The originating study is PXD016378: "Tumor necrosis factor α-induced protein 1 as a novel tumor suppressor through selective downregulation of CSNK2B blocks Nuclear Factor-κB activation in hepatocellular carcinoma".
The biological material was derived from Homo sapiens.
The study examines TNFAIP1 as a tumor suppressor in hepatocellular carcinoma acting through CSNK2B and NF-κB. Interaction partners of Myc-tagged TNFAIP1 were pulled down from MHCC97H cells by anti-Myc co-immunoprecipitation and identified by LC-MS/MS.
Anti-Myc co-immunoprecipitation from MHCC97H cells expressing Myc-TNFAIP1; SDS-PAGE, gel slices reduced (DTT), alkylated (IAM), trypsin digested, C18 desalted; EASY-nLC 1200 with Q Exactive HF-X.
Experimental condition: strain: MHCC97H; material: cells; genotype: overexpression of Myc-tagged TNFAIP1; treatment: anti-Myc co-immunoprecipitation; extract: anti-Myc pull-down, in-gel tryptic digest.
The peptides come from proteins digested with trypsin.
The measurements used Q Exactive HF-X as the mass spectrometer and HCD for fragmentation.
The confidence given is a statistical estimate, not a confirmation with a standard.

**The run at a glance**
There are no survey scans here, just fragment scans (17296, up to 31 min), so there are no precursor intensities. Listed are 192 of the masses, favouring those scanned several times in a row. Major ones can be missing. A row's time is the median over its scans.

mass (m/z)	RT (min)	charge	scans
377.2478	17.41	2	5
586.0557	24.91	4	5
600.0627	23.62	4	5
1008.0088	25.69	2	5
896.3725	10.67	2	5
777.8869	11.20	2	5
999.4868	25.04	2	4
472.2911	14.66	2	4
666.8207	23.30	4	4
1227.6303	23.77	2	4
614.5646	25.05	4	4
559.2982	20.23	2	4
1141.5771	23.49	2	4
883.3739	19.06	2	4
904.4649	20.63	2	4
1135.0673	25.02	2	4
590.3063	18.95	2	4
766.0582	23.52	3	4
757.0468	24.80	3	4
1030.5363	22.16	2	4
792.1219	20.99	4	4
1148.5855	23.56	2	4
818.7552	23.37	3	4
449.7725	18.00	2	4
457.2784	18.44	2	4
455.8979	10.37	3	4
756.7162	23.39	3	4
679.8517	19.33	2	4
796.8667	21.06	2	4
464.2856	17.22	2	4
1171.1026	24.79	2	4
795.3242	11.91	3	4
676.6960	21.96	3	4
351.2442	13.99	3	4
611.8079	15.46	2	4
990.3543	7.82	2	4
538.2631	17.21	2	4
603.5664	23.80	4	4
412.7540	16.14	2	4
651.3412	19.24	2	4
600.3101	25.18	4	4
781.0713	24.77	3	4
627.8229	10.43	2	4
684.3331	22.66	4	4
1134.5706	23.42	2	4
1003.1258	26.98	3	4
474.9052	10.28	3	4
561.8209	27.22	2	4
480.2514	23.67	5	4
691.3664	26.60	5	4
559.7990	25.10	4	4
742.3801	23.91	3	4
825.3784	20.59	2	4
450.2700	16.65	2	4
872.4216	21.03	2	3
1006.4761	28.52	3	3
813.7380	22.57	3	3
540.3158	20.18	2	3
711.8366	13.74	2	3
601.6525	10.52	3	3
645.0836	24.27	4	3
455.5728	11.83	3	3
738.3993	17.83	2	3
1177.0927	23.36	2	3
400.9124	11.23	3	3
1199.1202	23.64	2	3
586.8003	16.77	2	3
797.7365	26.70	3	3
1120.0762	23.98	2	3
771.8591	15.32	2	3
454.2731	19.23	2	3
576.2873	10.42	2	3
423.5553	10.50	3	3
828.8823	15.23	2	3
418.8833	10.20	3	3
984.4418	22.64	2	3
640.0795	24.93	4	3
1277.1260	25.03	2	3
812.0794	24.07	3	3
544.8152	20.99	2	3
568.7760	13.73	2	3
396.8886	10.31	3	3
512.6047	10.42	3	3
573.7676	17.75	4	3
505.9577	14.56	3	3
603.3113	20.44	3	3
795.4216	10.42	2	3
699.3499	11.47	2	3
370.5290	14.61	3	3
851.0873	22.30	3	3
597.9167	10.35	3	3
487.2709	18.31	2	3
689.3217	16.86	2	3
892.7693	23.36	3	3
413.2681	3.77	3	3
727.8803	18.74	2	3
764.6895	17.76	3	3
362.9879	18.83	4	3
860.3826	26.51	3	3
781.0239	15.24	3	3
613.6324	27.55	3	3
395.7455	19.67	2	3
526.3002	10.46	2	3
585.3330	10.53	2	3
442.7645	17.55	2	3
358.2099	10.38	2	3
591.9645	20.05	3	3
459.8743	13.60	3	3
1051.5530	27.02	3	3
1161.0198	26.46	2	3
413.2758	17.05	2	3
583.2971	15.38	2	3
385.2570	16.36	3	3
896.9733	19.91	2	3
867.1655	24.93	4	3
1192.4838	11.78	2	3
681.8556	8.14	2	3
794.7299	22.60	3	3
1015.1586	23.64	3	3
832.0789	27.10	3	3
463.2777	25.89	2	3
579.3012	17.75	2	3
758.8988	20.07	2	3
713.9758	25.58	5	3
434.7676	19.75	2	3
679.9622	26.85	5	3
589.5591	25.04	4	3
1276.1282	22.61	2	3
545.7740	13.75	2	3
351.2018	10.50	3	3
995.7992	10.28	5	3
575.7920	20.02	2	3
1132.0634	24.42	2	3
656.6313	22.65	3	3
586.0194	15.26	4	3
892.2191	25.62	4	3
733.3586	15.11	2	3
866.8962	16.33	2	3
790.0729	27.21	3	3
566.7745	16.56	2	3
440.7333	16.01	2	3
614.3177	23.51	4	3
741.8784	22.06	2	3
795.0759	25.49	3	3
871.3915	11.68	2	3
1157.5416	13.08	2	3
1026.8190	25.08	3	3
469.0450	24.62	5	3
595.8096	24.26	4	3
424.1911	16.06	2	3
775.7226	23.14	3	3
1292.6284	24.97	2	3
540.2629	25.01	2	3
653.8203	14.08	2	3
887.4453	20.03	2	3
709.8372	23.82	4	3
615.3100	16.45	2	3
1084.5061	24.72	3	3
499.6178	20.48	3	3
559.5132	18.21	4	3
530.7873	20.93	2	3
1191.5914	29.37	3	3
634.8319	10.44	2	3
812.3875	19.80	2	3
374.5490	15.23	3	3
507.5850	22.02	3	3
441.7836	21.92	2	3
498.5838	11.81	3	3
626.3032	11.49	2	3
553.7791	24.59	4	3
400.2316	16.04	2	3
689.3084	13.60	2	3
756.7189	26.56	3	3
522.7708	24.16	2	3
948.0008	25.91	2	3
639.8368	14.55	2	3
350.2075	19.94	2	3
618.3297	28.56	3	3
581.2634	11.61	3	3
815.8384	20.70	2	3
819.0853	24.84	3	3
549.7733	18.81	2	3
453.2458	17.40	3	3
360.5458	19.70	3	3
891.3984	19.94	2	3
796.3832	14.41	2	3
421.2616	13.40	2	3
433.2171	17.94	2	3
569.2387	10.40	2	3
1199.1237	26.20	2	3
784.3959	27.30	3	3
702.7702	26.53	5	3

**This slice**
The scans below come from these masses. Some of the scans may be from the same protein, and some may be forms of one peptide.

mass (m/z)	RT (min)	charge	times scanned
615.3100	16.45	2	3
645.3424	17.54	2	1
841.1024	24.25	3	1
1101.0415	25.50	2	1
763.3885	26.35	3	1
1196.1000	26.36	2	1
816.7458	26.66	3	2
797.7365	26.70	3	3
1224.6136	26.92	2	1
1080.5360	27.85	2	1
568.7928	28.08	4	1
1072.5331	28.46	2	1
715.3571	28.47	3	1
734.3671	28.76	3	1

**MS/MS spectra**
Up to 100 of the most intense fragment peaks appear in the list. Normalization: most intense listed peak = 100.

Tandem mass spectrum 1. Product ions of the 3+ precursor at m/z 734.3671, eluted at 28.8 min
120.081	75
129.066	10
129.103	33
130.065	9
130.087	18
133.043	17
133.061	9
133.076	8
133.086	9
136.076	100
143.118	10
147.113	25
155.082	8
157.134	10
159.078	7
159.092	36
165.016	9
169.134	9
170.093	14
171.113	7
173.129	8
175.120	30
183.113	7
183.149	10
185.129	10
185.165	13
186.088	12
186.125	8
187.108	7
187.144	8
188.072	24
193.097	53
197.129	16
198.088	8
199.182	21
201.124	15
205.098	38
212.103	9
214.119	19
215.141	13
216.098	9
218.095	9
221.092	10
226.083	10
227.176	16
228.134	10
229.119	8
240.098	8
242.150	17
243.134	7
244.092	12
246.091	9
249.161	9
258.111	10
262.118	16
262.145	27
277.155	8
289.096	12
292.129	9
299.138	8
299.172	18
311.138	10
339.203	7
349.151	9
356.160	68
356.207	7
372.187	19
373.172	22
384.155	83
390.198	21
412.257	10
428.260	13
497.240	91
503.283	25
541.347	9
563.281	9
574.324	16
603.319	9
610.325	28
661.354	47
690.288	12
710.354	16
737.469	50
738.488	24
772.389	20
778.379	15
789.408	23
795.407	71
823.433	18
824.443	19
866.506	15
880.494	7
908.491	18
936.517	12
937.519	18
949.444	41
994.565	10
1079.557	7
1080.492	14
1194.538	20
Annotated peaks: y_1 = 147.113 | y_3 = 390.198 | y_4 = 503.283 | y_5 = 574.324 | y_6 = 661.354 | y_7 = 789.408 | y_8 = 949.444 | y_9 = 1080.492 | y_10 = 1194.538 | b_1 = 221.092 | b_2 = 384.155 | b_3 = 497.240 | b_4 = 610.325 | b_6 = 795.407 | b_7 = 908.491 | y_1-H2O = 129.103 | y_1-NH3 = 130.087 | y_3-H2O = 372.187 | y_3-NH3 = 373.172 | y_7-NH3 = 772.389 | b_6-NH3 = 778.379 | a_1 = 193.097 | a_2 = 356.160 | a_7 = 880.494 | internal GL-CO = 143.118 | internal AL-CO = 157.134 | internal SA = 159.078 | internal GL = 171.113 | internal AL = 185.129 | internal QG = 186.088 | internal VN-CO = 186.125 | internal QS-H2O = 198.088 | internal LI-CO = 199.182 | internal VN = 214.119 | internal QS = 216.098 | internal NM-CO = 218.095 | internal LI = 227.176 | internal IQ = 242.150 | internal QD = 244.092 | internal NM = 246.091 | internal YL-CO = 249.161 | internal YL = 277.155 | internal C[Carbamidomethyl]Q = 289.096 | internal IQG = 299.172 | internal LIQG = 412.257 | imm C(cam) = 133.043 | imm Y = 136.076
Best match: [Carbamidomethyl]-YYLIQGLVNMC[Carbamidomethyl]QSALQDK (confidence 90%)
Source protein: BTB/POZ domain-containing adapter for CUL3-mediated RhoA degradation protein 2 (TNFAIP1, Q13829)

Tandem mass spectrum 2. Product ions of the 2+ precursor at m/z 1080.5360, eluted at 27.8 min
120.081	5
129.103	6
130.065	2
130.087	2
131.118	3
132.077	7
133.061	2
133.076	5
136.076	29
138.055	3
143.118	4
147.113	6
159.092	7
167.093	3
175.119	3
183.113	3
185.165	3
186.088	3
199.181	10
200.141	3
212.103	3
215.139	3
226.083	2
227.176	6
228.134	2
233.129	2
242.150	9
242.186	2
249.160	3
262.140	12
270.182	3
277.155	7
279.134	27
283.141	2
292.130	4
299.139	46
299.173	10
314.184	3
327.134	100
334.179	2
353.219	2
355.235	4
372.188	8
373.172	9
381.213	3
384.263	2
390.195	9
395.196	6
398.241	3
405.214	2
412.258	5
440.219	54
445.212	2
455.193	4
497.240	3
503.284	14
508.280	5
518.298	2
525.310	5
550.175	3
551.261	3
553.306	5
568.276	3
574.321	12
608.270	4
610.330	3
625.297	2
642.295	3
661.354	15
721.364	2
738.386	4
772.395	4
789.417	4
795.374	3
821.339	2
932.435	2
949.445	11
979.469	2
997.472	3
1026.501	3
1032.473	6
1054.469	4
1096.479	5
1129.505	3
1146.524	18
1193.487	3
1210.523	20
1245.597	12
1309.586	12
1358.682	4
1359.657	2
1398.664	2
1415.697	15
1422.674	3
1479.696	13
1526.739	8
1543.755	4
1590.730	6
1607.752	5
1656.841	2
Compared with scan 1, the neutral mass is about 41.02 Da lighter. The peaks in common include that scan's y_1, y_3, y_4, y_5, y_6, y_7 and y_8.
Annotated peaks: y_1 = 147.113 | y_2 = 262.140 | y_3 = 390.195 | y_4 = 503.284 | y_5 = 574.321 | y_6 = 661.354 | y_7 = 789.417 | y_8 = 949.445 | y_9 = 1096.479 | y_10 = 1210.523 | y_11 = 1309.586 | y_12 = 1422.674 | y_13 = 1479.696 | y_14 = 1607.752 | b_2 = 327.134 | b_3 = 440.219 | b_4 = 553.306 | b_6 = 738.386 | y_1-H2O = 129.103 | y_1-NH3 = 130.087 | y_3-H2O = 372.188 | y_3-NH3 = 373.172 | y_9-CH4SO = 1032.473 | y_10-CH4SO = 1146.524 | y_10-NH3 = 1193.487 | y_11-CH4SO = 1245.597 | y_12-CH4SO = 1358.682 | y_13-CH4SO = 1415.697 | y_14-CH4SO = 1543.755 | y_14-NH3 = 1590.730 | y_14-H2O++ = 795.374 | y_15-CH4SO = 1656.841 | b_6-NH3 = 721.364 | a_2 = 299.139 | a_4 = 525.310 | internal QG = 186.088 | internal LI-CO = 199.181 | internal LI = 227.176 | internal IQ = 242.150 | internal YL-CO = 249.160 | internal GLV = 270.182 | internal YL = 277.155 | internal IQG = 299.173 | internal LIQ = 355.235 | internal QGLV = 398.241 | internal LIQG = 412.258 | internal YLIQ = 518.298 | internal NM[Oxidation]C[Carbamidomethyl]Q = 550.175 | imm Y = 136.076
Best match: YYLIQGLVNM[Oxidation]C[Carbamidomethyl]QSALQDK (confidence 90%)
Source protein: BTB/POZ domain-containing adapter for CUL3-mediated RhoA degradation protein 2 (TNFAIP1, Q13829)

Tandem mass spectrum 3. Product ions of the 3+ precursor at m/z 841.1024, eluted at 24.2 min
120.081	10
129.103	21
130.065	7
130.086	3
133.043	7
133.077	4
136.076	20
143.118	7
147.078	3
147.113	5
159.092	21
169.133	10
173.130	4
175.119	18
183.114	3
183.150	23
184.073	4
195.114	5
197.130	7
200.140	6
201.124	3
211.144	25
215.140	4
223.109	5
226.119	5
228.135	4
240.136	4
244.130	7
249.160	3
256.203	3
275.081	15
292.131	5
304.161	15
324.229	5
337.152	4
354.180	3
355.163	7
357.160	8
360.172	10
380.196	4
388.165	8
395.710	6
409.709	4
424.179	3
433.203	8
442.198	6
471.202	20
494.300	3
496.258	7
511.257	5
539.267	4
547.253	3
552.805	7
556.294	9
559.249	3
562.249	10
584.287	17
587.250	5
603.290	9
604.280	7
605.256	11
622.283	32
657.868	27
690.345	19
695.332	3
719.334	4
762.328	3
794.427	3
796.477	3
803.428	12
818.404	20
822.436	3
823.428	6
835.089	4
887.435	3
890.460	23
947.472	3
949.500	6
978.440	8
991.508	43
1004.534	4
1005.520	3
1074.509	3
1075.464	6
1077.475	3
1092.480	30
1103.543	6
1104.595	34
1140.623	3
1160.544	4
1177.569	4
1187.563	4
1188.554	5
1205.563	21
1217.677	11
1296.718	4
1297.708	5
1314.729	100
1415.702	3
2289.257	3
Annotated peaks: y_1 = 175.119 | y_2 = 304.161 | y_3 = 433.203 | y_4 = 562.249 | y_5 = 690.345 | y_6 = 803.428 | y_7 = 890.460 | y_8 = 991.508 | y_8++ = 496.258 | y_9 = 1104.595 | y_9++ = 552.805 | y_10 = 1217.677 | y_11 = 1314.729 | y_11++ = 657.868 | y_16++ = 949.500 | b_2 = 244.130 | b_5 = 622.283 | b_6 = 719.334 | b_6++ = 360.172 | b_7 = 818.404 | b_7++ = 409.709 | b_8 = 978.440 | b_9 = 1092.480 | b_10 = 1205.563 | b_10++ = 603.290 | b_12 = 1415.702 | y_11-H2O = 1296.718 | y_11-NH3 = 1297.708 | y_17-H2O++ = 1004.534 | b_2-H2O = 226.119 | b_5-H2O = 604.280 | b_5-NH3 = 605.256 | b_9-NH3 = 1075.464 | b_10-H2O = 1187.563 | a_10 = 1177.569 | internal PV-CO = 169.133 | internal SL-CO = 173.130 | internal SL-H2O = 183.114 | internal IP-CO = 183.150 | internal PV = 197.130 | internal NI-CO = 200.140 | internal SL = 201.124 | internal IP = 211.144 | internal IT = 215.140 | internal NI = 228.135 | internal C[Carbamidomethyl]N = 275.081 | internal YQ = 292.131 | internal IPI = 324.229 | internal PVC[Carbamidomethyl] = 357.160 | internal C[Carbamidomethyl]NI = 388.165 | internal PVC[Carbamidomethyl]N = 471.202 | internal PVC[Carbamidomethyl]NI = 584.287 | imm C(cam) = 133.043 | imm Y = 136.076
Best match: KDSYQPVC[Carbamidomethyl]NIPIITSLKEEER with an M+2 precursor (confidence 99%)
Source protein: BTB/POZ domain-containing adapter for CUL3-mediated RhoA degradation protein 2 (TNFAIP1, Q13829)

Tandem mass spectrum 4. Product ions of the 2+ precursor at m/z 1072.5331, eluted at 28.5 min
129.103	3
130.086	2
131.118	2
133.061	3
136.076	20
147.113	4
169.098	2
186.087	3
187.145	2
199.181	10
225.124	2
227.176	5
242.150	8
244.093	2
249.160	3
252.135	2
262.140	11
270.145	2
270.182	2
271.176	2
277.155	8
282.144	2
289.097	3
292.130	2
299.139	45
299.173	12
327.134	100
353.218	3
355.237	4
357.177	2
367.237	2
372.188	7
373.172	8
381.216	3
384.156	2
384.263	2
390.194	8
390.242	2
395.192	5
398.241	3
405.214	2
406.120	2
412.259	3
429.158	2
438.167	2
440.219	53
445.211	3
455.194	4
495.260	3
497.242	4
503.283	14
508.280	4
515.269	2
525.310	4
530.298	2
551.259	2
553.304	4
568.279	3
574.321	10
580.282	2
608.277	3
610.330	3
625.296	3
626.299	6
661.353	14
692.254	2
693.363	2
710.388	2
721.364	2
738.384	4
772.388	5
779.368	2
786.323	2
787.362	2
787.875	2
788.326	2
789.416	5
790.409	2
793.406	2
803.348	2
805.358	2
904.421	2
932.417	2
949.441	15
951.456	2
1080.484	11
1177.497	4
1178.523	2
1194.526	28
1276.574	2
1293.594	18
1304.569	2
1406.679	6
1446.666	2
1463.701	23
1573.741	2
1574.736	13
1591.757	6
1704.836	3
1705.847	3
Against scan 1, this peptide measures about 57.03 Da lighter. The peaks in common include scan 1's y_3, y_4, y_5, y_6, y_7, y_8, y_9 and y_10. Moved by the same mass: scan 1's b_2 to 327.134, b_3 to 440.219, b_4 to 553.304, b_6 to 738.384.
Annotated peaks: y_1 = 147.113 | y_2 = 262.140 | y_3 = 390.194 | y_4 = 503.283 | y_5 = 574.321 | y_6 = 661.353 | y_7 = 789.416 | y_8 = 949.441 | y_9 = 1080.484 | y_10 = 1194.526 | y_11 = 1293.594 | y_12 = 1406.679 | y_13 = 1463.701 | y_14 = 1591.757 | y_15 = 1704.836 | b_2 = 327.134 | b_3 = 440.219 | b_4 = 553.304 | b_6 = 738.384 | y_1-H2O = 129.103 | y_1-NH3 = 130.086 | y_3-H2O = 372.188 | y_3-NH3 = 373.172 | y_7-NH3 = 772.388 | y_8-NH3 = 932.417 | y_10-NH3 = 1177.497 | y_11-NH3 = 1276.574 | y_13-NH3 = 1446.666 | y_14-H2O = 1573.741 | y_14-NH3 = 1574.736 | y_14-NH3++ = 787.875 | b_6-NH3 = 721.364 | a_2 = 299.139 | a_4 = 525.310 | a_6 = 710.388 | internal QG = 186.087 | internal LI-CO = 199.181 | internal LI = 227.176 | internal IQ = 242.150 | internal QD = 244.093 | internal YL-CO = 249.160 | internal GLV = 270.182 | internal YL = 277.155 | internal C[Carbamidomethyl]Q = 289.097 | internal IQG = 299.173 | internal LIQ = 355.237 | internal LQD = 357.177 | internal YLI = 390.242 | internal QGLV = 398.241 | internal NMC[Carbamidomethyl] = 406.120 | internal LIQG = 412.259 | imm Y = 136.076 | y_15 isotope = 1705.847
Best match: YYLIQGLVNMC[Carbamidomethyl]QSALQDK (confidence 99%)
Source protein: BTB/POZ domain-containing adapter for CUL3-mediated RhoA degradation protein 2 (TNFAIP1, Q13829)

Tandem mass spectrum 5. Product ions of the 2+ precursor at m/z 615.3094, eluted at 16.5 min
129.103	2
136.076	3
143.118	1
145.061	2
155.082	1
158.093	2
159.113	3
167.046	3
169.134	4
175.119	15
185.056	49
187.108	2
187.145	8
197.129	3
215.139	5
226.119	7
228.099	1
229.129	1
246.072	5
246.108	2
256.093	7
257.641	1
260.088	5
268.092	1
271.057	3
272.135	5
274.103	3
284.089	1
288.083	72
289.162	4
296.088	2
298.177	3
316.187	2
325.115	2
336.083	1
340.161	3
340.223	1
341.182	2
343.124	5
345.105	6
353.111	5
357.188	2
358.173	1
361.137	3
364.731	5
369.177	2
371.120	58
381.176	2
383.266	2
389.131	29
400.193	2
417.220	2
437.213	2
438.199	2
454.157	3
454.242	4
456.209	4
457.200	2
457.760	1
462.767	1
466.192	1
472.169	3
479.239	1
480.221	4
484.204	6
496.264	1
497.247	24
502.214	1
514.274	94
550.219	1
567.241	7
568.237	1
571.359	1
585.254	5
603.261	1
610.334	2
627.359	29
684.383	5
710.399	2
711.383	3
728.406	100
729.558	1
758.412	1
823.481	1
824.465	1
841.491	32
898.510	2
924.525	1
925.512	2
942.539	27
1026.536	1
Annotated peaks: y_1 = 175.119 | y_2 = 289.162 | y_3 = 417.220 | y_4 = 514.274 | y_5 = 627.359 | y_6 = 728.406 | y_7 = 841.491 | y_8 = 942.539 | b_2 = 288.083 | b_3 = 389.131 | b_4 = 502.214 | b_5 = 603.261 | y_1-NH3 = 158.093 | y_2-NH3 = 272.135 | y_3-NH3 = 400.193 | y_4-H2O = 496.264 | y_4-NH3 = 497.247 | y_5-NH3 = 610.334 | y_6-H2O = 710.399 | y_6-NH3 = 711.383 | y_7-H2O = 823.481 | y_7-NH3 = 824.465 | y_8-H2O = 924.525 | y_8-NH3 = 925.512 | y_8-H2O++ = 462.767 | b_3-H2O = 371.120 | b_4-H2O = 484.204 | b_5-H2O = 585.254 | a_1 = 145.061 | a_2 = 260.088 | a_3 = 361.137 | internal TI-CO = 187.145 | internal TI-H2O = 197.129 | internal TI = 215.139 | internal PQ = 226.119 | internal TIT-H2O = 298.177 | internal TIT = 316.187 | internal PQN = 340.161
Best match: [Carbamidomethyl]-DDTITLPQNR (confidence 40%); DD[Carbamidomethyl]TITLPQNR (confidence 25%); D[Carbamidomethyl]DTITLPQNR (confidence 10%)
The fragments leave the site open.
Source protein: BTB/POZ domain-containing adapter for CUL3-mediated RhoA degradation protein 2 (TNFAIP1, Q13829), if the peptide is right

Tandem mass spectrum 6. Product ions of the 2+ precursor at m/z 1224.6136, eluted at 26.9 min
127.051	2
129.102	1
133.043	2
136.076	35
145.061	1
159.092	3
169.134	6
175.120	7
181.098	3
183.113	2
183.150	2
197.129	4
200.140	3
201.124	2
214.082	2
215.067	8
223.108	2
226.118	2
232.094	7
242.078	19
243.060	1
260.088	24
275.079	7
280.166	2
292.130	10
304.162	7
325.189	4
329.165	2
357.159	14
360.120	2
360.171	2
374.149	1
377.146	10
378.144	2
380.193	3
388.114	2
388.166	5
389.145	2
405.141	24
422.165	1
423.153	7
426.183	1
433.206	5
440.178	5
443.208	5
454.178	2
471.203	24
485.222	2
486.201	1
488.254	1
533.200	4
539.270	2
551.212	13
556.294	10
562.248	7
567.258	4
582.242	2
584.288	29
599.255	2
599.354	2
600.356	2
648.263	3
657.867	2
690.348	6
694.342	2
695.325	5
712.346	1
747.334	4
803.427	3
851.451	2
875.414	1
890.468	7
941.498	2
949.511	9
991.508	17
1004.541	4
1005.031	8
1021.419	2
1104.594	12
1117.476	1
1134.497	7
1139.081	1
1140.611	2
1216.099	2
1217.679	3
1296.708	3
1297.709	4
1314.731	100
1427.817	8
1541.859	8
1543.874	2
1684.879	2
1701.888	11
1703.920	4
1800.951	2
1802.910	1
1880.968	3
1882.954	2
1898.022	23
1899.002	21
Annotated peaks: y_1 = 175.120 | y_2 = 304.162 | y_3 = 433.206 | y_4 = 562.248 | y_5 = 690.348 | y_6 = 803.427 | y_7 = 890.468 | y_8 = 991.508 | y_9 = 1104.594 | y_10 = 1217.679 | y_11 = 1314.731 | y_11++ = 657.867 | y_12 = 1427.817 | y_13 = 1541.859 | y_14 = 1701.888 | y_14++ = 851.451 | y_15 = 1800.951 | y_16 = 1898.022 | y_16++ = 949.511 | b_2 = 260.088 | b_3 = 423.153 | b_4 = 551.212 | b_5 = 648.263 | b_6 = 747.334 | b_8 = 1021.419 | b_9 = 1134.497 | y_11-H2O = 1296.708 | y_11-NH3 = 1297.709 | y_14-NH3 = 1684.879 | y_16-NH3 = 1880.968 | y_17-H2O++ = 1004.541 | y_17-NH3++ = 1005.031 | b_2-H2O = 242.078 | b_3-H2O = 405.141 | b_4-H2O = 533.200 | b_9-NH3 = 1117.476 | a_1 = 145.061 | a_2 = 232.094 | prec-NH3++ = 1216.099 | internal PV-CO = 169.134 | internal SL-H2O = 183.113 | internal PV = 197.129 | internal SL = 201.124 | internal QP = 226.118 | internal C[Carbamidomethyl]N = 275.079 | internal YQ = 292.130 | internal QPV = 325.189 | internal PVC[Carbamidomethyl] = 357.159 | internal VC[Carbamidomethyl]N = 374.149 | internal C[Carbamidomethyl]NI = 388.166 | internal PVC[Carbamidomethyl]N = 471.203 | internal QPVC[Carbamidomethyl] = 485.222 | internal YQPV = 488.254 | internal PVC[Carbamidomethyl]NI = 584.288 | imm C(cam) = 133.043 | imm Y = 136.076
Best match: [Carbamidomethyl]-DSYQPVC[Carbamidomethyl]NIPIITSLKEEER (confidence 50%); D[Carbamidomethyl]SYQPVC[Carbamidomethyl]NIPIITSLKEEER (confidence 20%)
The fragments leave the site open.
Source protein: BTB/POZ domain-containing adapter for CUL3-mediated RhoA degradation protein 2 (TNFAIP1, Q13829), if the peptide is right

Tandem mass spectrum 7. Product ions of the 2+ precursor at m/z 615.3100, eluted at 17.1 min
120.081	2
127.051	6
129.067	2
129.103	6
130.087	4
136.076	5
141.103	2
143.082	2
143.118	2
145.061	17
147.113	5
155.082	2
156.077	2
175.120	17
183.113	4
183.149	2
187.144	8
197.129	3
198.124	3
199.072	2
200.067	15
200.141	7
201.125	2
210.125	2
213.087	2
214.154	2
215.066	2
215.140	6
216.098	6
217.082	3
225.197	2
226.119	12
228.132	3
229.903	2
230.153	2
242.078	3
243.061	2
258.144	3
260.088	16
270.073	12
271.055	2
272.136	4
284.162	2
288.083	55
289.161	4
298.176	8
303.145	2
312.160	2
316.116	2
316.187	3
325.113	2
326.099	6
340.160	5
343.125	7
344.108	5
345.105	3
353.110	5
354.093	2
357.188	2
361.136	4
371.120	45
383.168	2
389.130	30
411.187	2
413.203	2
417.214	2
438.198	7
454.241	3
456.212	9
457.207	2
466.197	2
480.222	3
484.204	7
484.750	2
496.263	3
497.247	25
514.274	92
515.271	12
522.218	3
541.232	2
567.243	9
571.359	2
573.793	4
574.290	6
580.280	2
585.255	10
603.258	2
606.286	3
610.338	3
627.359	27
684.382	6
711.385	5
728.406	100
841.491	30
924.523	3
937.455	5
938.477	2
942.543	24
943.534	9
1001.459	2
Annotated peaks: y_1 = 175.120 | y_2 = 289.161 | y_4 = 514.274 | y_5 = 627.359 | y_6 = 728.406 | y_7 = 841.491 | y_8 = 942.543 | b_2 = 288.083 | b_3 = 389.130 | b_5 = 603.258 | y_2-NH3 = 272.136 | y_4-H2O = 496.263 | y_4-NH3 = 497.247 | y_5-NH3 = 610.338 | y_6-NH3 = 711.385 | y_8-H2O = 924.523 | b_2-H2O = 270.073 | b_3-H2O = 371.120 | b_4-H2O = 484.204 | b_5-H2O = 585.255 | a_2 = 260.088 | a_3 = 361.136 | internal TI-CO = 187.144 | internal TI-H2O = 197.129 | internal PQ-CO = 198.124 | internal TI = 215.140 | internal PQ = 226.119 | internal TIT-H2O = 298.176 | internal TIT = 316.187 | internal PQN = 340.160
Best match: DD[Carbamidomethyl]TITLPQNR (confidence 35%); [Carbamidomethyl]-DDTITLPQNR (confidence 20%); D[Carbamidomethyl]DTITLPQNR (confidence 20%)
The fragments leave the site open.
Source protein: BTB/POZ domain-containing adapter for CUL3-mediated RhoA degradation protein 2 (TNFAIP1, Q13829), if the peptide is right

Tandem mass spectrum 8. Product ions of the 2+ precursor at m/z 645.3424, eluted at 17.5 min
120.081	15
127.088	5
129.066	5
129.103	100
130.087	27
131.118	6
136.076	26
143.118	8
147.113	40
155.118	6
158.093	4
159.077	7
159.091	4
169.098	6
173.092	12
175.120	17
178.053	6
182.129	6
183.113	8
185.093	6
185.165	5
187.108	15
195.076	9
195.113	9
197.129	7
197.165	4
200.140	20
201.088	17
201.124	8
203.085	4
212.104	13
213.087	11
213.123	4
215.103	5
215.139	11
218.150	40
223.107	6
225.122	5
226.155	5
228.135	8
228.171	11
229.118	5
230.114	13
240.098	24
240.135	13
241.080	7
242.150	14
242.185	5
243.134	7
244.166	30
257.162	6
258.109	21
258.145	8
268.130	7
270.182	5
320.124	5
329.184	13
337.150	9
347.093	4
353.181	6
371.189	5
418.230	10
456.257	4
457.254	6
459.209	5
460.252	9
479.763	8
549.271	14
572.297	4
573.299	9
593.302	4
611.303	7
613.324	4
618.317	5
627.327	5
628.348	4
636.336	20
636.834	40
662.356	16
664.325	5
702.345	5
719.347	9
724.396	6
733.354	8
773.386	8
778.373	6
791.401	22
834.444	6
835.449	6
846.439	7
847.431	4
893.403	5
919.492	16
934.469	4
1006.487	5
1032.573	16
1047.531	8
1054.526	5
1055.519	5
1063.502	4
Annotated peaks: y_1 = 147.113 | y_2 = 218.150 | y_4 = 418.230 | y_5 = 549.271 | y_6 = 662.356 | y_7 = 791.401 | y_8 = 919.492 | y_8++ = 460.252 | y_9 = 1032.573 | b_2 = 258.109 | y_1-H2O = 129.103 | y_1-NH3 = 130.087 | y_2-H2O = 200.140 | y_2-NH3 = 201.124 | y_3-H2O = 329.184 | y_7-H2O = 773.386 | b_2-H2O = 240.098 | b_2-NH3 = 241.080 | b_3-H2O = 353.181 | b_5-NH3 = 611.303 | b_6-NH3 = 724.396 | b_9-H2O = 1054.526 | b_9-NH3 = 1055.519 | a_2 = 230.114 | prec-H2O++ = 636.336 | prec-NH3++ = 636.834
Best match: QEIKELMAEAK (confidence 99%)
Source protein: BTB/POZ domain-containing adapter for CUL3-mediated RhoA degradation protein 2 (TNFAIP1, Q13829)

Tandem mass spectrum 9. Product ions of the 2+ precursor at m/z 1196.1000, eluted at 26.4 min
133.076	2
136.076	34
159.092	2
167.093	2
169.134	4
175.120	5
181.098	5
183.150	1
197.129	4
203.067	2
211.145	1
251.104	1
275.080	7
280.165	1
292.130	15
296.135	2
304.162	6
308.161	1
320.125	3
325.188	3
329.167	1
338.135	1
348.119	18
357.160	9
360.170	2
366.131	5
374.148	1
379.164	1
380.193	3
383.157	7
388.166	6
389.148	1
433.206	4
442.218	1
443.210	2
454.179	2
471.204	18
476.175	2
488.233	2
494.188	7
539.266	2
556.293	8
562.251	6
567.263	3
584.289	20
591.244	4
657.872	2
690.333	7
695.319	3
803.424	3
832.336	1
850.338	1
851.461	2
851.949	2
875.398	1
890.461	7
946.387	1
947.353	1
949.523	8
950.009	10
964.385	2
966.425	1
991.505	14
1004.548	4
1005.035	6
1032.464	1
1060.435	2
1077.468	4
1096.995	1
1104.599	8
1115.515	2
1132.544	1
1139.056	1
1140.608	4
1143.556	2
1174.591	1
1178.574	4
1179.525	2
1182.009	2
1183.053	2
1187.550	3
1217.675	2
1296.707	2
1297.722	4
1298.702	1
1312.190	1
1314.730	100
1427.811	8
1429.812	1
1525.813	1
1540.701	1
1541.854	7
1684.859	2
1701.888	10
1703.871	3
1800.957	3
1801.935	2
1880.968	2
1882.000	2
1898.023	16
Annotated peaks: y_1 = 175.120 | y_2 = 304.162 | y_3 = 433.206 | y_4 = 562.251 | y_5 = 690.333 | y_6 = 803.424 | y_7 = 890.461 | y_8 = 991.505 | y_9 = 1104.599 | y_10 = 1217.675 | y_11 = 1314.730 | y_11++ = 657.872 | y_12 = 1427.811 | y_13 = 1541.854 | y_14 = 1701.888 | y_14++ = 851.461 | y_15 = 1800.957 | y_16 = 1898.023 | y_16++ = 949.523 | b_2 = 203.067 | b_3 = 366.131 | b_4 = 494.188 | b_5 = 591.244 | b_7 = 850.338 | b_8 = 964.385 | b_9 = 1077.468 | y_11-H2O = 1296.707 | y_11-NH3 = 1297.722 | y_16-NH3 = 1880.968 | y_17-H2O++ = 1004.548 | y_17-NH3++ = 1005.035 | b_3-H2O = 348.119 | b_4-H2O = 476.175 | b_7-H2O = 832.336 | b_8-H2O = 946.387 | b_8-NH3 = 947.353 | b_9-NH3 = 1060.435 | a_3 = 338.135 | internal PV-CO = 169.134 | internal IP-CO = 183.150 | internal PV = 197.129 | internal IP = 211.145 | internal SY = 251.104 | internal C[Carbamidomethyl]N = 275.080 | internal YQ = 292.130 | internal QPV = 325.188 | internal PVC[Carbamidomethyl] = 357.160 | internal VC[Carbamidomethyl]N = 374.148 | internal SYQ = 379.164 | internal C[Carbamidomethyl]NI = 388.166 | internal PVC[Carbamidomethyl]N = 471.204 | internal PVC[Carbamidomethyl]NI = 584.289 | imm Y = 136.076
Best match: DSYQPVC[Carbamidomethyl]NIPIITSLKEEER (confidence 99%)
Source protein: BTB/POZ domain-containing adapter for CUL3-mediated RhoA degradation protein 2 (TNFAIP1, Q13829)

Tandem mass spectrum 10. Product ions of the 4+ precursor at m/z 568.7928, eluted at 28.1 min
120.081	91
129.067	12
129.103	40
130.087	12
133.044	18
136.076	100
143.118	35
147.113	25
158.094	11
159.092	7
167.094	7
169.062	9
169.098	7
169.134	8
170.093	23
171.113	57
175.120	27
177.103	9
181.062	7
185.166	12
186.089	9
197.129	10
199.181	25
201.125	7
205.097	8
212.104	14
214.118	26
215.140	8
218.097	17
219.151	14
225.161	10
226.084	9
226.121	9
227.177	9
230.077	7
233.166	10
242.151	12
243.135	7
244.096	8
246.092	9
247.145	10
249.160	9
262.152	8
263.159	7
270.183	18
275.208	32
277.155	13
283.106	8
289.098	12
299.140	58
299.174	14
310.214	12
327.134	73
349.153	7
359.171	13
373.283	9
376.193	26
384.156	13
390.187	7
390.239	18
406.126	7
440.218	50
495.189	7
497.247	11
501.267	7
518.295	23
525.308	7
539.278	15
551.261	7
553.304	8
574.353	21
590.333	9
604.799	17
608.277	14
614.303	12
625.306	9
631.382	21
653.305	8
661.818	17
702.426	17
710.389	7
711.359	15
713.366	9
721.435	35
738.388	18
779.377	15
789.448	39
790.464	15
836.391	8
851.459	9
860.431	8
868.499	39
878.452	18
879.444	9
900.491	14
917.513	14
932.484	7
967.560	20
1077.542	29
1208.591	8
Compared with scan 4, this peptide measures about 128.09 Da heavier. Recurring here: scan 4's b_2, b_3, b_4, b_6 and y_1. Shifted by that mass: scan 4's y_2 to 390.239 (y_3 here), y_3 to 518.295 (y_4 here), y_4 to 631.382 (y_5 here), y_5 to 702.426 (y_6 here), y_6 to 789.448 (y_7 here).
Annotated peaks: y_1 = 147.113 | y_2 = 275.208 | y_3 = 390.239 | y_4 = 518.295 | y_5 = 631.382 | y_6 = 702.426 | y_7 = 789.448 | y_8 = 917.513 | y_9 = 1077.542 | y_9++ = 539.278 | y_10 = 1208.591 | y_10++ = 604.799 | y_11++ = 661.818 | y_12++ = 711.359 | y_15++ = 860.431 | b_2 = 327.134 | b_3 = 440.218 | b_4 = 553.304 | b_6 = 738.388 | b_7 = 851.459 | y_1-H2O = 129.103 | y_1-NH3 = 130.087 | y_4-NH3 = 501.267 | y_8-NH3 = 900.491 | y_11-NH3++ = 653.305 | a_2 = 299.140 | a_4 = 525.308 | a_6 = 710.389 | internal GLV = 270.183 | internal IQG = 299.174 | internal NMC[Carbamidomethyl] = 406.126 | imm C(cam) = 133.044 | imm Y = 136.076
Best match: YYLIQGLVNMC[Carbamidomethyl]QSALQDKK (confidence 99%)
Source protein: BTB/POZ domain-containing adapter for CUL3-mediated RhoA degradation protein 2 (TNFAIP1, Q13829)

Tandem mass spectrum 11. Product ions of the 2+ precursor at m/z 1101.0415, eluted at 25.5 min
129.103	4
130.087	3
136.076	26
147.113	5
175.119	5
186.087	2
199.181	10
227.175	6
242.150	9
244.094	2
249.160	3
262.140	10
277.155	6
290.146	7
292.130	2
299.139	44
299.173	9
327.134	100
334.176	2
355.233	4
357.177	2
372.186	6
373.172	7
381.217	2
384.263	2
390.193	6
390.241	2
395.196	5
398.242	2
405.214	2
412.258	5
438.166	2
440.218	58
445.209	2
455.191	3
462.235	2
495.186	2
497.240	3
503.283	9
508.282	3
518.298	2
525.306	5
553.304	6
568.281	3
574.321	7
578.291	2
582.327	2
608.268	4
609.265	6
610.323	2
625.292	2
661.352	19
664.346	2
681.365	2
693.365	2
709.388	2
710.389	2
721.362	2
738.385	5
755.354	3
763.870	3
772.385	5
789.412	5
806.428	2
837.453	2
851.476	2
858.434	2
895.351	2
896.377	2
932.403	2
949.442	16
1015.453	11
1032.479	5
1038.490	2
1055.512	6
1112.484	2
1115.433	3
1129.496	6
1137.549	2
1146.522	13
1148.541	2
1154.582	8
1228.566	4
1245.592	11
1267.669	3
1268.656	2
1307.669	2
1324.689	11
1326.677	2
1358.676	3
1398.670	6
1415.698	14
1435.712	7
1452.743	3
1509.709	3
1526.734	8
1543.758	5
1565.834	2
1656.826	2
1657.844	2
Annotated peaks: none made
Best match: not identified

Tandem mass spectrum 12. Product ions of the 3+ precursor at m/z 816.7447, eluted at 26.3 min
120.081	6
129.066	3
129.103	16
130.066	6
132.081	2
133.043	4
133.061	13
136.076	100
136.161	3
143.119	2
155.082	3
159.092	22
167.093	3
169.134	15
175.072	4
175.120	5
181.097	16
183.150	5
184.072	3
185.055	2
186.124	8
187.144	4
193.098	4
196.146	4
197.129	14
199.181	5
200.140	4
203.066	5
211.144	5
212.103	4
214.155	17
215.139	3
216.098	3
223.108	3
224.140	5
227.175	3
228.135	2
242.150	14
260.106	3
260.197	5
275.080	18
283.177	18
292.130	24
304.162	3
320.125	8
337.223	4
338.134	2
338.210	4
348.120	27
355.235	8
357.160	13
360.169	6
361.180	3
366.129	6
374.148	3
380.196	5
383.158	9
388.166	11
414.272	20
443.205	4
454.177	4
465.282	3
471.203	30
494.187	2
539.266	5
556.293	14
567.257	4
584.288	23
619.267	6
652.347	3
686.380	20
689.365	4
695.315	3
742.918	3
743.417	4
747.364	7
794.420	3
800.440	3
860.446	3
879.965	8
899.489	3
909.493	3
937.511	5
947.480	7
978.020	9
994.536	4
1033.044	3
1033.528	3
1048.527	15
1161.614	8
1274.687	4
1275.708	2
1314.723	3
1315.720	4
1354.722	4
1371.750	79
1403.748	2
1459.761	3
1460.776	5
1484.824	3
Annotated peaks: y_1 = 175.120 | y_2 = 304.162 | y_4 = 619.267 | y_5 = 747.364 | y_6 = 860.446 | y_7 = 947.480 | y_8 = 1048.527 | y_9 = 1161.614 | y_10 = 1274.687 | y_11 = 1371.750 | y_11++ = 686.380 | y_12 = 1484.824 | y_12++ = 742.918 | y_14++ = 879.965 | y_16++ = 978.020 | b_2 = 203.066 | b_3 = 366.129 | b_4 = 494.187 | y_11-NH3 = 1354.722 | y_17-H2O++ = 1033.044 | y_17-NH3++ = 1033.528 | b_2-H2O = 185.055 | b_3-H2O = 348.120 | a_2 = 175.072 | a_3 = 338.134 | internal PVC[Carbamidomethyl] = 357.160 | internal VC[Carbamidomethyl]N = 374.148 | internal C[Carbamidomethyl]NI = 388.166 | internal PVC[Carbamidomethyl]N = 471.203 | internal PVC[Carbamidomethyl]NI = 584.288 | imm C(cam) = 133.043 | imm Y = 136.076 | y_12++ isotope = 743.417
Best match: DSYQPVC[Carbamidomethyl]NIPIITSLKE[Carbamidomethyl]EER (confidence 35%); DSYQPVC[Carbamidomethyl]NIPIITSLKEE[Carbamidomethyl]ER (confidence 35%); DSYQPVC[Carbamidomethyl]NIPIITSLKEEE[Carbamidomethyl]R (confidence 15%)
The fragments leave the site open.
Source protein: BTB/POZ domain-containing adapter for CUL3-mediated RhoA degradation protein 2 (TNFAIP1, Q13829)

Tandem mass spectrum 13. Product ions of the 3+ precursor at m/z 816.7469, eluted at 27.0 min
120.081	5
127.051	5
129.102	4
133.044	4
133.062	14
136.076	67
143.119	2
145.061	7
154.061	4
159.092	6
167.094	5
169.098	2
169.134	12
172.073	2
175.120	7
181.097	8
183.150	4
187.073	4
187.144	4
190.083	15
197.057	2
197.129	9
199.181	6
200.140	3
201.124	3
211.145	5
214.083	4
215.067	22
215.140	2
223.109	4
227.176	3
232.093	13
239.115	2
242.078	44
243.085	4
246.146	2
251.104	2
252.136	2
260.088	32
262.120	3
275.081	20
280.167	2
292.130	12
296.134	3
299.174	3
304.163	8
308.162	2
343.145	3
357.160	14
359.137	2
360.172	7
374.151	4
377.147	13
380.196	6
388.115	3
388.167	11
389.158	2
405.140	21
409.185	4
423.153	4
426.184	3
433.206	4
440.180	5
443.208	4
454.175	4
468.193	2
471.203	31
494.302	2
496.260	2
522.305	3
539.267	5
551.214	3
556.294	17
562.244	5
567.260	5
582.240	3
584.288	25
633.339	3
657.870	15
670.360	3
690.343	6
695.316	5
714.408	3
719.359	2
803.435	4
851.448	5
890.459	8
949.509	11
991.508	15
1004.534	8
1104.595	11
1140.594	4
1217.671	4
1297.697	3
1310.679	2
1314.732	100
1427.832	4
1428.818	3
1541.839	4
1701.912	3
Against scan 9, the neutral mass is about 57.03 Da heavier. Recurring here: that scan's y_10, y_11, y_11++, y_12, y_13, y_14, y_14++ and y_16++. Shifted by that mass: scan 9's b_3 to 423.153, b_4 to 551.214.
Annotated peaks: y_1 = 175.120 | y_2 = 304.163 | y_3 = 433.206 | y_4 = 562.244 | y_5 = 690.343 | y_6 = 803.435 | y_7 = 890.459 | y_8 = 991.508 | y_8++ = 496.260 | y_9 = 1104.595 | y_10 = 1217.671 | y_11 = 1314.732 | y_11++ = 657.870 | y_12 = 1427.832 | y_12++ = 714.408 | y_13 = 1541.839 | y_14 = 1701.912 | y_14++ = 851.448 | y_16++ = 949.509 | b_2 = 260.088 | b_3 = 423.153 | b_4 = 551.214 | y_11-NH3 = 1297.697 | y_17-H2O++ = 1004.534 | b_2-H2O = 242.078 | b_3-H2O = 405.140 | a_1 = 145.061 | a_2 = 232.093 | internal PV-CO = 169.134 | internal IP-CO = 183.150 | internal IT-CO = 187.144 | internal PV = 197.129 | internal II-CO = 199.181 | internal SL = 201.124 | internal IP = 211.145 | internal IT = 215.140 | internal SY-CO = 223.109 | internal II = 227.176 | internal SY = 251.104 | internal C[Carbamidomethyl]N = 275.081 | internal YQ = 292.130 | internal PVC[Carbamidomethyl] = 357.160 | internal VC[Carbamidomethyl]N = 374.151 | internal C[Carbamidomethyl]NI = 388.167 | internal PVC[Carbamidomethyl]N = 471.203 | internal PVC[Carbamidomethyl]NI = 584.288 | imm C(cam) = 133.044 | imm Y = 136.076
Best match: [Carbamidomethyl]-DSYQPVC[Carbamidomethyl]NIPIITSLKEEER (confidence 60%); D[Carbamidomethyl]SYQPVC[Carbamidomethyl]NIPIITSLKEEER (confidence 15%)
The fragments leave the site open.
Source protein: BTB/POZ domain-containing adapter for CUL3-mediated RhoA degradation protein 2 (TNFAIP1, Q13829), if the peptide is right

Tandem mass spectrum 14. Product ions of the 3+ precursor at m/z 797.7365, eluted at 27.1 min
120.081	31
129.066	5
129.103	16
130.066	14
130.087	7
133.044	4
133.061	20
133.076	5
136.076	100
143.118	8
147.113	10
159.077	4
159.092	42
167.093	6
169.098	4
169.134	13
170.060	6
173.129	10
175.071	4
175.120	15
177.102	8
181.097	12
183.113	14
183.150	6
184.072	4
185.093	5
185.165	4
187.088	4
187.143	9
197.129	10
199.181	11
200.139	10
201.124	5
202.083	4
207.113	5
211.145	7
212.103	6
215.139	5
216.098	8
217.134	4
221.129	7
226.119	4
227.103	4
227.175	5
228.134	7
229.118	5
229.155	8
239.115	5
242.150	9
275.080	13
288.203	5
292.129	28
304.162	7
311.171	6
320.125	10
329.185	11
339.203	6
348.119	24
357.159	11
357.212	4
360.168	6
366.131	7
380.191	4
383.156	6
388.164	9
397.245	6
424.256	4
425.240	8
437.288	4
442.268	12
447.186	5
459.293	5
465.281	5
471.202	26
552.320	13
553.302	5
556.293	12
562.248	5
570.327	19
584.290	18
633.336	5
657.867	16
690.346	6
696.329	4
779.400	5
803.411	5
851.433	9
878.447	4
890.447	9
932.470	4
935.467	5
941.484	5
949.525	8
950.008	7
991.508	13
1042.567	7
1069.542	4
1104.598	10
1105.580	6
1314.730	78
Same neutral mass as scan 9, at another charge. The peaks in common include scan 9's y_1, y_2, y_4, y_5, y_8, y_9, y_11 and y_11++.
Annotated peaks: y_1 = 175.120 | y_2 = 304.162 | y_4 = 562.248 | y_5 = 690.346 | y_8 = 991.508 | y_9 = 1104.598 | y_11 = 1314.730 | y_11++ = 657.867 | b_3 = 366.131 | b_3-H2O = 348.119 | a_2 = 175.071 | internal PVC[Carbamidomethyl] = 357.159 | internal C[Carbamidomethyl]NI = 388.164 | internal PVC[Carbamidomethyl]N = 471.202 | internal PVC[Carbamidomethyl]NI = 584.290 | imm C(cam) = 133.044 | imm Y = 136.076
Best match: DSYQPVC[Carbamidomethyl]NIPIITSLKEEER (confidence 99%)
Source protein: BTB/POZ domain-containing adapter for CUL3-mediated RhoA degradation protein 2 (TNFAIP1, Q13829)

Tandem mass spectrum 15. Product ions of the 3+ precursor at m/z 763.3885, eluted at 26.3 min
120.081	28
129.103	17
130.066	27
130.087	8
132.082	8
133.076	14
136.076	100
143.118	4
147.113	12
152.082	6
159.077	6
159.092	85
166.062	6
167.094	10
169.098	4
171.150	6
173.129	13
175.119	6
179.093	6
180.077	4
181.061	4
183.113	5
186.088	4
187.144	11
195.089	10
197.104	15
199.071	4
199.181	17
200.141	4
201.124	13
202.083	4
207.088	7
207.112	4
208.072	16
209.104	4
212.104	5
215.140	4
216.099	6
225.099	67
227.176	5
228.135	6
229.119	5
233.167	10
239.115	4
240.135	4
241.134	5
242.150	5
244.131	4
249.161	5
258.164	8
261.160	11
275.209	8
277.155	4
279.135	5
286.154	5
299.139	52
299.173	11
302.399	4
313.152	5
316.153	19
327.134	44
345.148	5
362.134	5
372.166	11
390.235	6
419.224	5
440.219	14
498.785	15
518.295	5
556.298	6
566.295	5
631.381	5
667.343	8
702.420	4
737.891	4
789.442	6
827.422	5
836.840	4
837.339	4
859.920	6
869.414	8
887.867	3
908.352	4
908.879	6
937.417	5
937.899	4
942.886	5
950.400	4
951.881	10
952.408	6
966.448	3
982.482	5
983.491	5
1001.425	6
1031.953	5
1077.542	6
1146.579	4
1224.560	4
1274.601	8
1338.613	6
Relative to scan 10, this peptide measures about 16.00 Da heavier. Recurring here: that scan's y_1, y_2, y_3, y_4, y_5, y_6, y_7 and y_9.
Annotated peaks: y_1 = 147.113 | y_2 = 275.209 | y_3 = 390.235 | y_4 = 518.295 | y_5 = 631.381 | y_6 = 702.420 | y_7 = 789.442 | y_9 = 1077.542 | y_10 = 1224.560 | y_11 = 1338.613 | b_2 = 327.134 | b_3 = 440.219 | y_1-H2O = 129.103 | y_1-NH3 = 130.087 | y_15-NH3++ = 859.920 | a_2 = 299.139 | internal IQG = 299.173 | imm Y = 136.076
Best match: YYLIQGLVNM[Oxidation]C[Carbamidomethyl]QSALQDKK (confidence 99%)
Source protein: BTB/POZ domain-containing adapter for CUL3-mediated RhoA degradation protein 2 (TNFAIP1, Q13829)

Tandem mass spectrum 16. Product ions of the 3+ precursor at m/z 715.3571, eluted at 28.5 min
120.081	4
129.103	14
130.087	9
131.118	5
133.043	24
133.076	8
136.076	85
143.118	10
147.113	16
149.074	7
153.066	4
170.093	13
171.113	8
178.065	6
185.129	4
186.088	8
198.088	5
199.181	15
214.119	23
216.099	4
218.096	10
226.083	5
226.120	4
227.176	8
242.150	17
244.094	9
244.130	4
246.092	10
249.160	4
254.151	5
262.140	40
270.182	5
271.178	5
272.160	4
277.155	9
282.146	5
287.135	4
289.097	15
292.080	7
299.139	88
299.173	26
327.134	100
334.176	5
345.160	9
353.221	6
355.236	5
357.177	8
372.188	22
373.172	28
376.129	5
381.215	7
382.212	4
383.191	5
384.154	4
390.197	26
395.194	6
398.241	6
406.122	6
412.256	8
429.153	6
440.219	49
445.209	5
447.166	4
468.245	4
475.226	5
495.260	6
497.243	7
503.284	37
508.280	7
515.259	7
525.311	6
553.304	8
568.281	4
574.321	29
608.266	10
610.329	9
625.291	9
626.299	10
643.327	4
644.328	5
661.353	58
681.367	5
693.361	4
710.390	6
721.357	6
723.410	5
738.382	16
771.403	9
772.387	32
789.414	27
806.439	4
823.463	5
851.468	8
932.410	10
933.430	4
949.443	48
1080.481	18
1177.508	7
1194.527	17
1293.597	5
Same neutral mass as scan 4, in a different charge state and at about the same time. Recurring here: that scan's y_4, y_5, y_6, y_7, y_8, y_9, y_10 and y_11.
Annotated peaks: y_1 = 147.113 | y_2 = 262.140 | y_3 = 390.197 | y_4 = 503.284 | y_5 = 574.321 | y_6 = 661.353 | y_7 = 789.414 | y_8 = 949.443 | y_8++ = 475.226 | y_9 = 1080.481 | y_10 = 1194.527 | y_11 = 1293.597 | b_2 = 327.134 | b_3 = 440.219 | b_4 = 553.304 | b_5 = 681.367 | b_6 = 738.382 | b_7 = 851.468 | y_1-H2O = 129.103 | y_1-NH3 = 130.087 | y_2-H2O = 244.130 | y_3-H2O = 372.188 | y_3-NH3 = 373.172 | y_6-NH3 = 644.328 | y_7-H2O = 771.403 | y_7-NH3 = 772.387 | y_8-NH3 = 932.410 | y_10-NH3 = 1177.508 | b_6-NH3 = 721.357 | a_2 = 299.139 | a_4 = 525.311 | a_6 = 710.390 | internal GL-CO = 143.118 | internal GL = 171.113 | internal AL = 185.129 | internal QG = 186.088 | internal QS-H2O = 198.088 | internal LI-CO = 199.181 | internal VN = 214.119 | internal QS = 216.099 | internal NM-CO = 218.096 | internal LI = 227.176 | internal IQ = 242.150 | internal QD = 244.094 | internal NM = 246.092 | internal YL-CO = 249.160 | internal SAL-H2O = 254.151 | internal GLV = 270.182 | internal SAL = 272.160 | internal YL = 277.155 | internal QSA = 287.135 | internal C[Carbamidomethyl]Q = 289.097 | internal MC[Carbamidomethyl] = 292.080 | internal IQG = 299.173 | internal VNM = 345.160 | internal LIQ = 355.236 | internal LQD = 357.177 | internal C[Carbamidomethyl]QS = 376.129 | internal QGLV = 398.241 | internal NMC[Carbamidomethyl] = 406.122 | internal LIQG = 412.256 | internal C[Carbamidomethyl]QSA = 447.166 | imm C(cam) = 133.043 | imm Y = 136.076
Best match: YYLIQGLVNMC[Carbamidomethyl]QSALQDK (confidence 99%)
Source protein: BTB/POZ domain-containing adapter for CUL3-mediated RhoA degradation protein 2 (TNFAIP1, Q13829)

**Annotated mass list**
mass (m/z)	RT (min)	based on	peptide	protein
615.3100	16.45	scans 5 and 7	[Carbamidomethyl]-DDTITLPQNR (only a guess)	TNFAIP1, if the peptide is right
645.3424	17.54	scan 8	QEIKELMAEAK	TNFAIP1
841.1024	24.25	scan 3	KDSYQPVC[Carbamidomethyl]NIPIITSLKEEER with an M+2 precursor	TNFAIP1
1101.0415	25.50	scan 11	not assigned	-
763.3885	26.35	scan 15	YYLIQGLVNM[Oxidation]C[Carbamidomethyl]QSALQDKK	TNFAIP1
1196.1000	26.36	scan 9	DSYQPVC[Carbamidomethyl]NIPIITSLKEEER	TNFAIP1
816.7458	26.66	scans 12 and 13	[Carbamidomethyl]-DSYQPVC[Carbamidomethyl]NIPIITSLKEEER (uncertain)	TNFAIP1, if the peptide is right
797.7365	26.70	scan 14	DSYQPVC[Carbamidomethyl]NIPIITSLKEEER	TNFAIP1
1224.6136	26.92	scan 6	[Carbamidomethyl]-DSYQPVC[Carbamidomethyl]NIPIITSLKEEER (uncertain)	TNFAIP1, if the peptide is right
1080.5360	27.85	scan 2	YYLIQGLVNM[Oxidation]C[Carbamidomethyl]QSALQDK	TNFAIP1
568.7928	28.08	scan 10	YYLIQGLVNMC[Carbamidomethyl]QSALQDKK	TNFAIP1
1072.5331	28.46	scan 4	YYLIQGLVNMC[Carbamidomethyl]QSALQDK	TNFAIP1
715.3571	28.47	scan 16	YYLIQGLVNMC[Carbamidomethyl]QSALQDK	TNFAIP1
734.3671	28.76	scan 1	[Carbamidomethyl]-YYLIQGLVNMC[Carbamidomethyl]QSALQDK	TNFAIP1

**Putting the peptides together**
- Scans 1, 2, 3, 4, 8, 9, 10, 12, 14, 15 and 16: 5 peptides of BTB/POZ domain-containing adapter for CUL3-mediated RhoA degradation protein 2 (TNFAIP1, Q13829). These scans cover residues 99-148 of its 316 residues. Scans 5, 6, 7 and 13 may belong here too.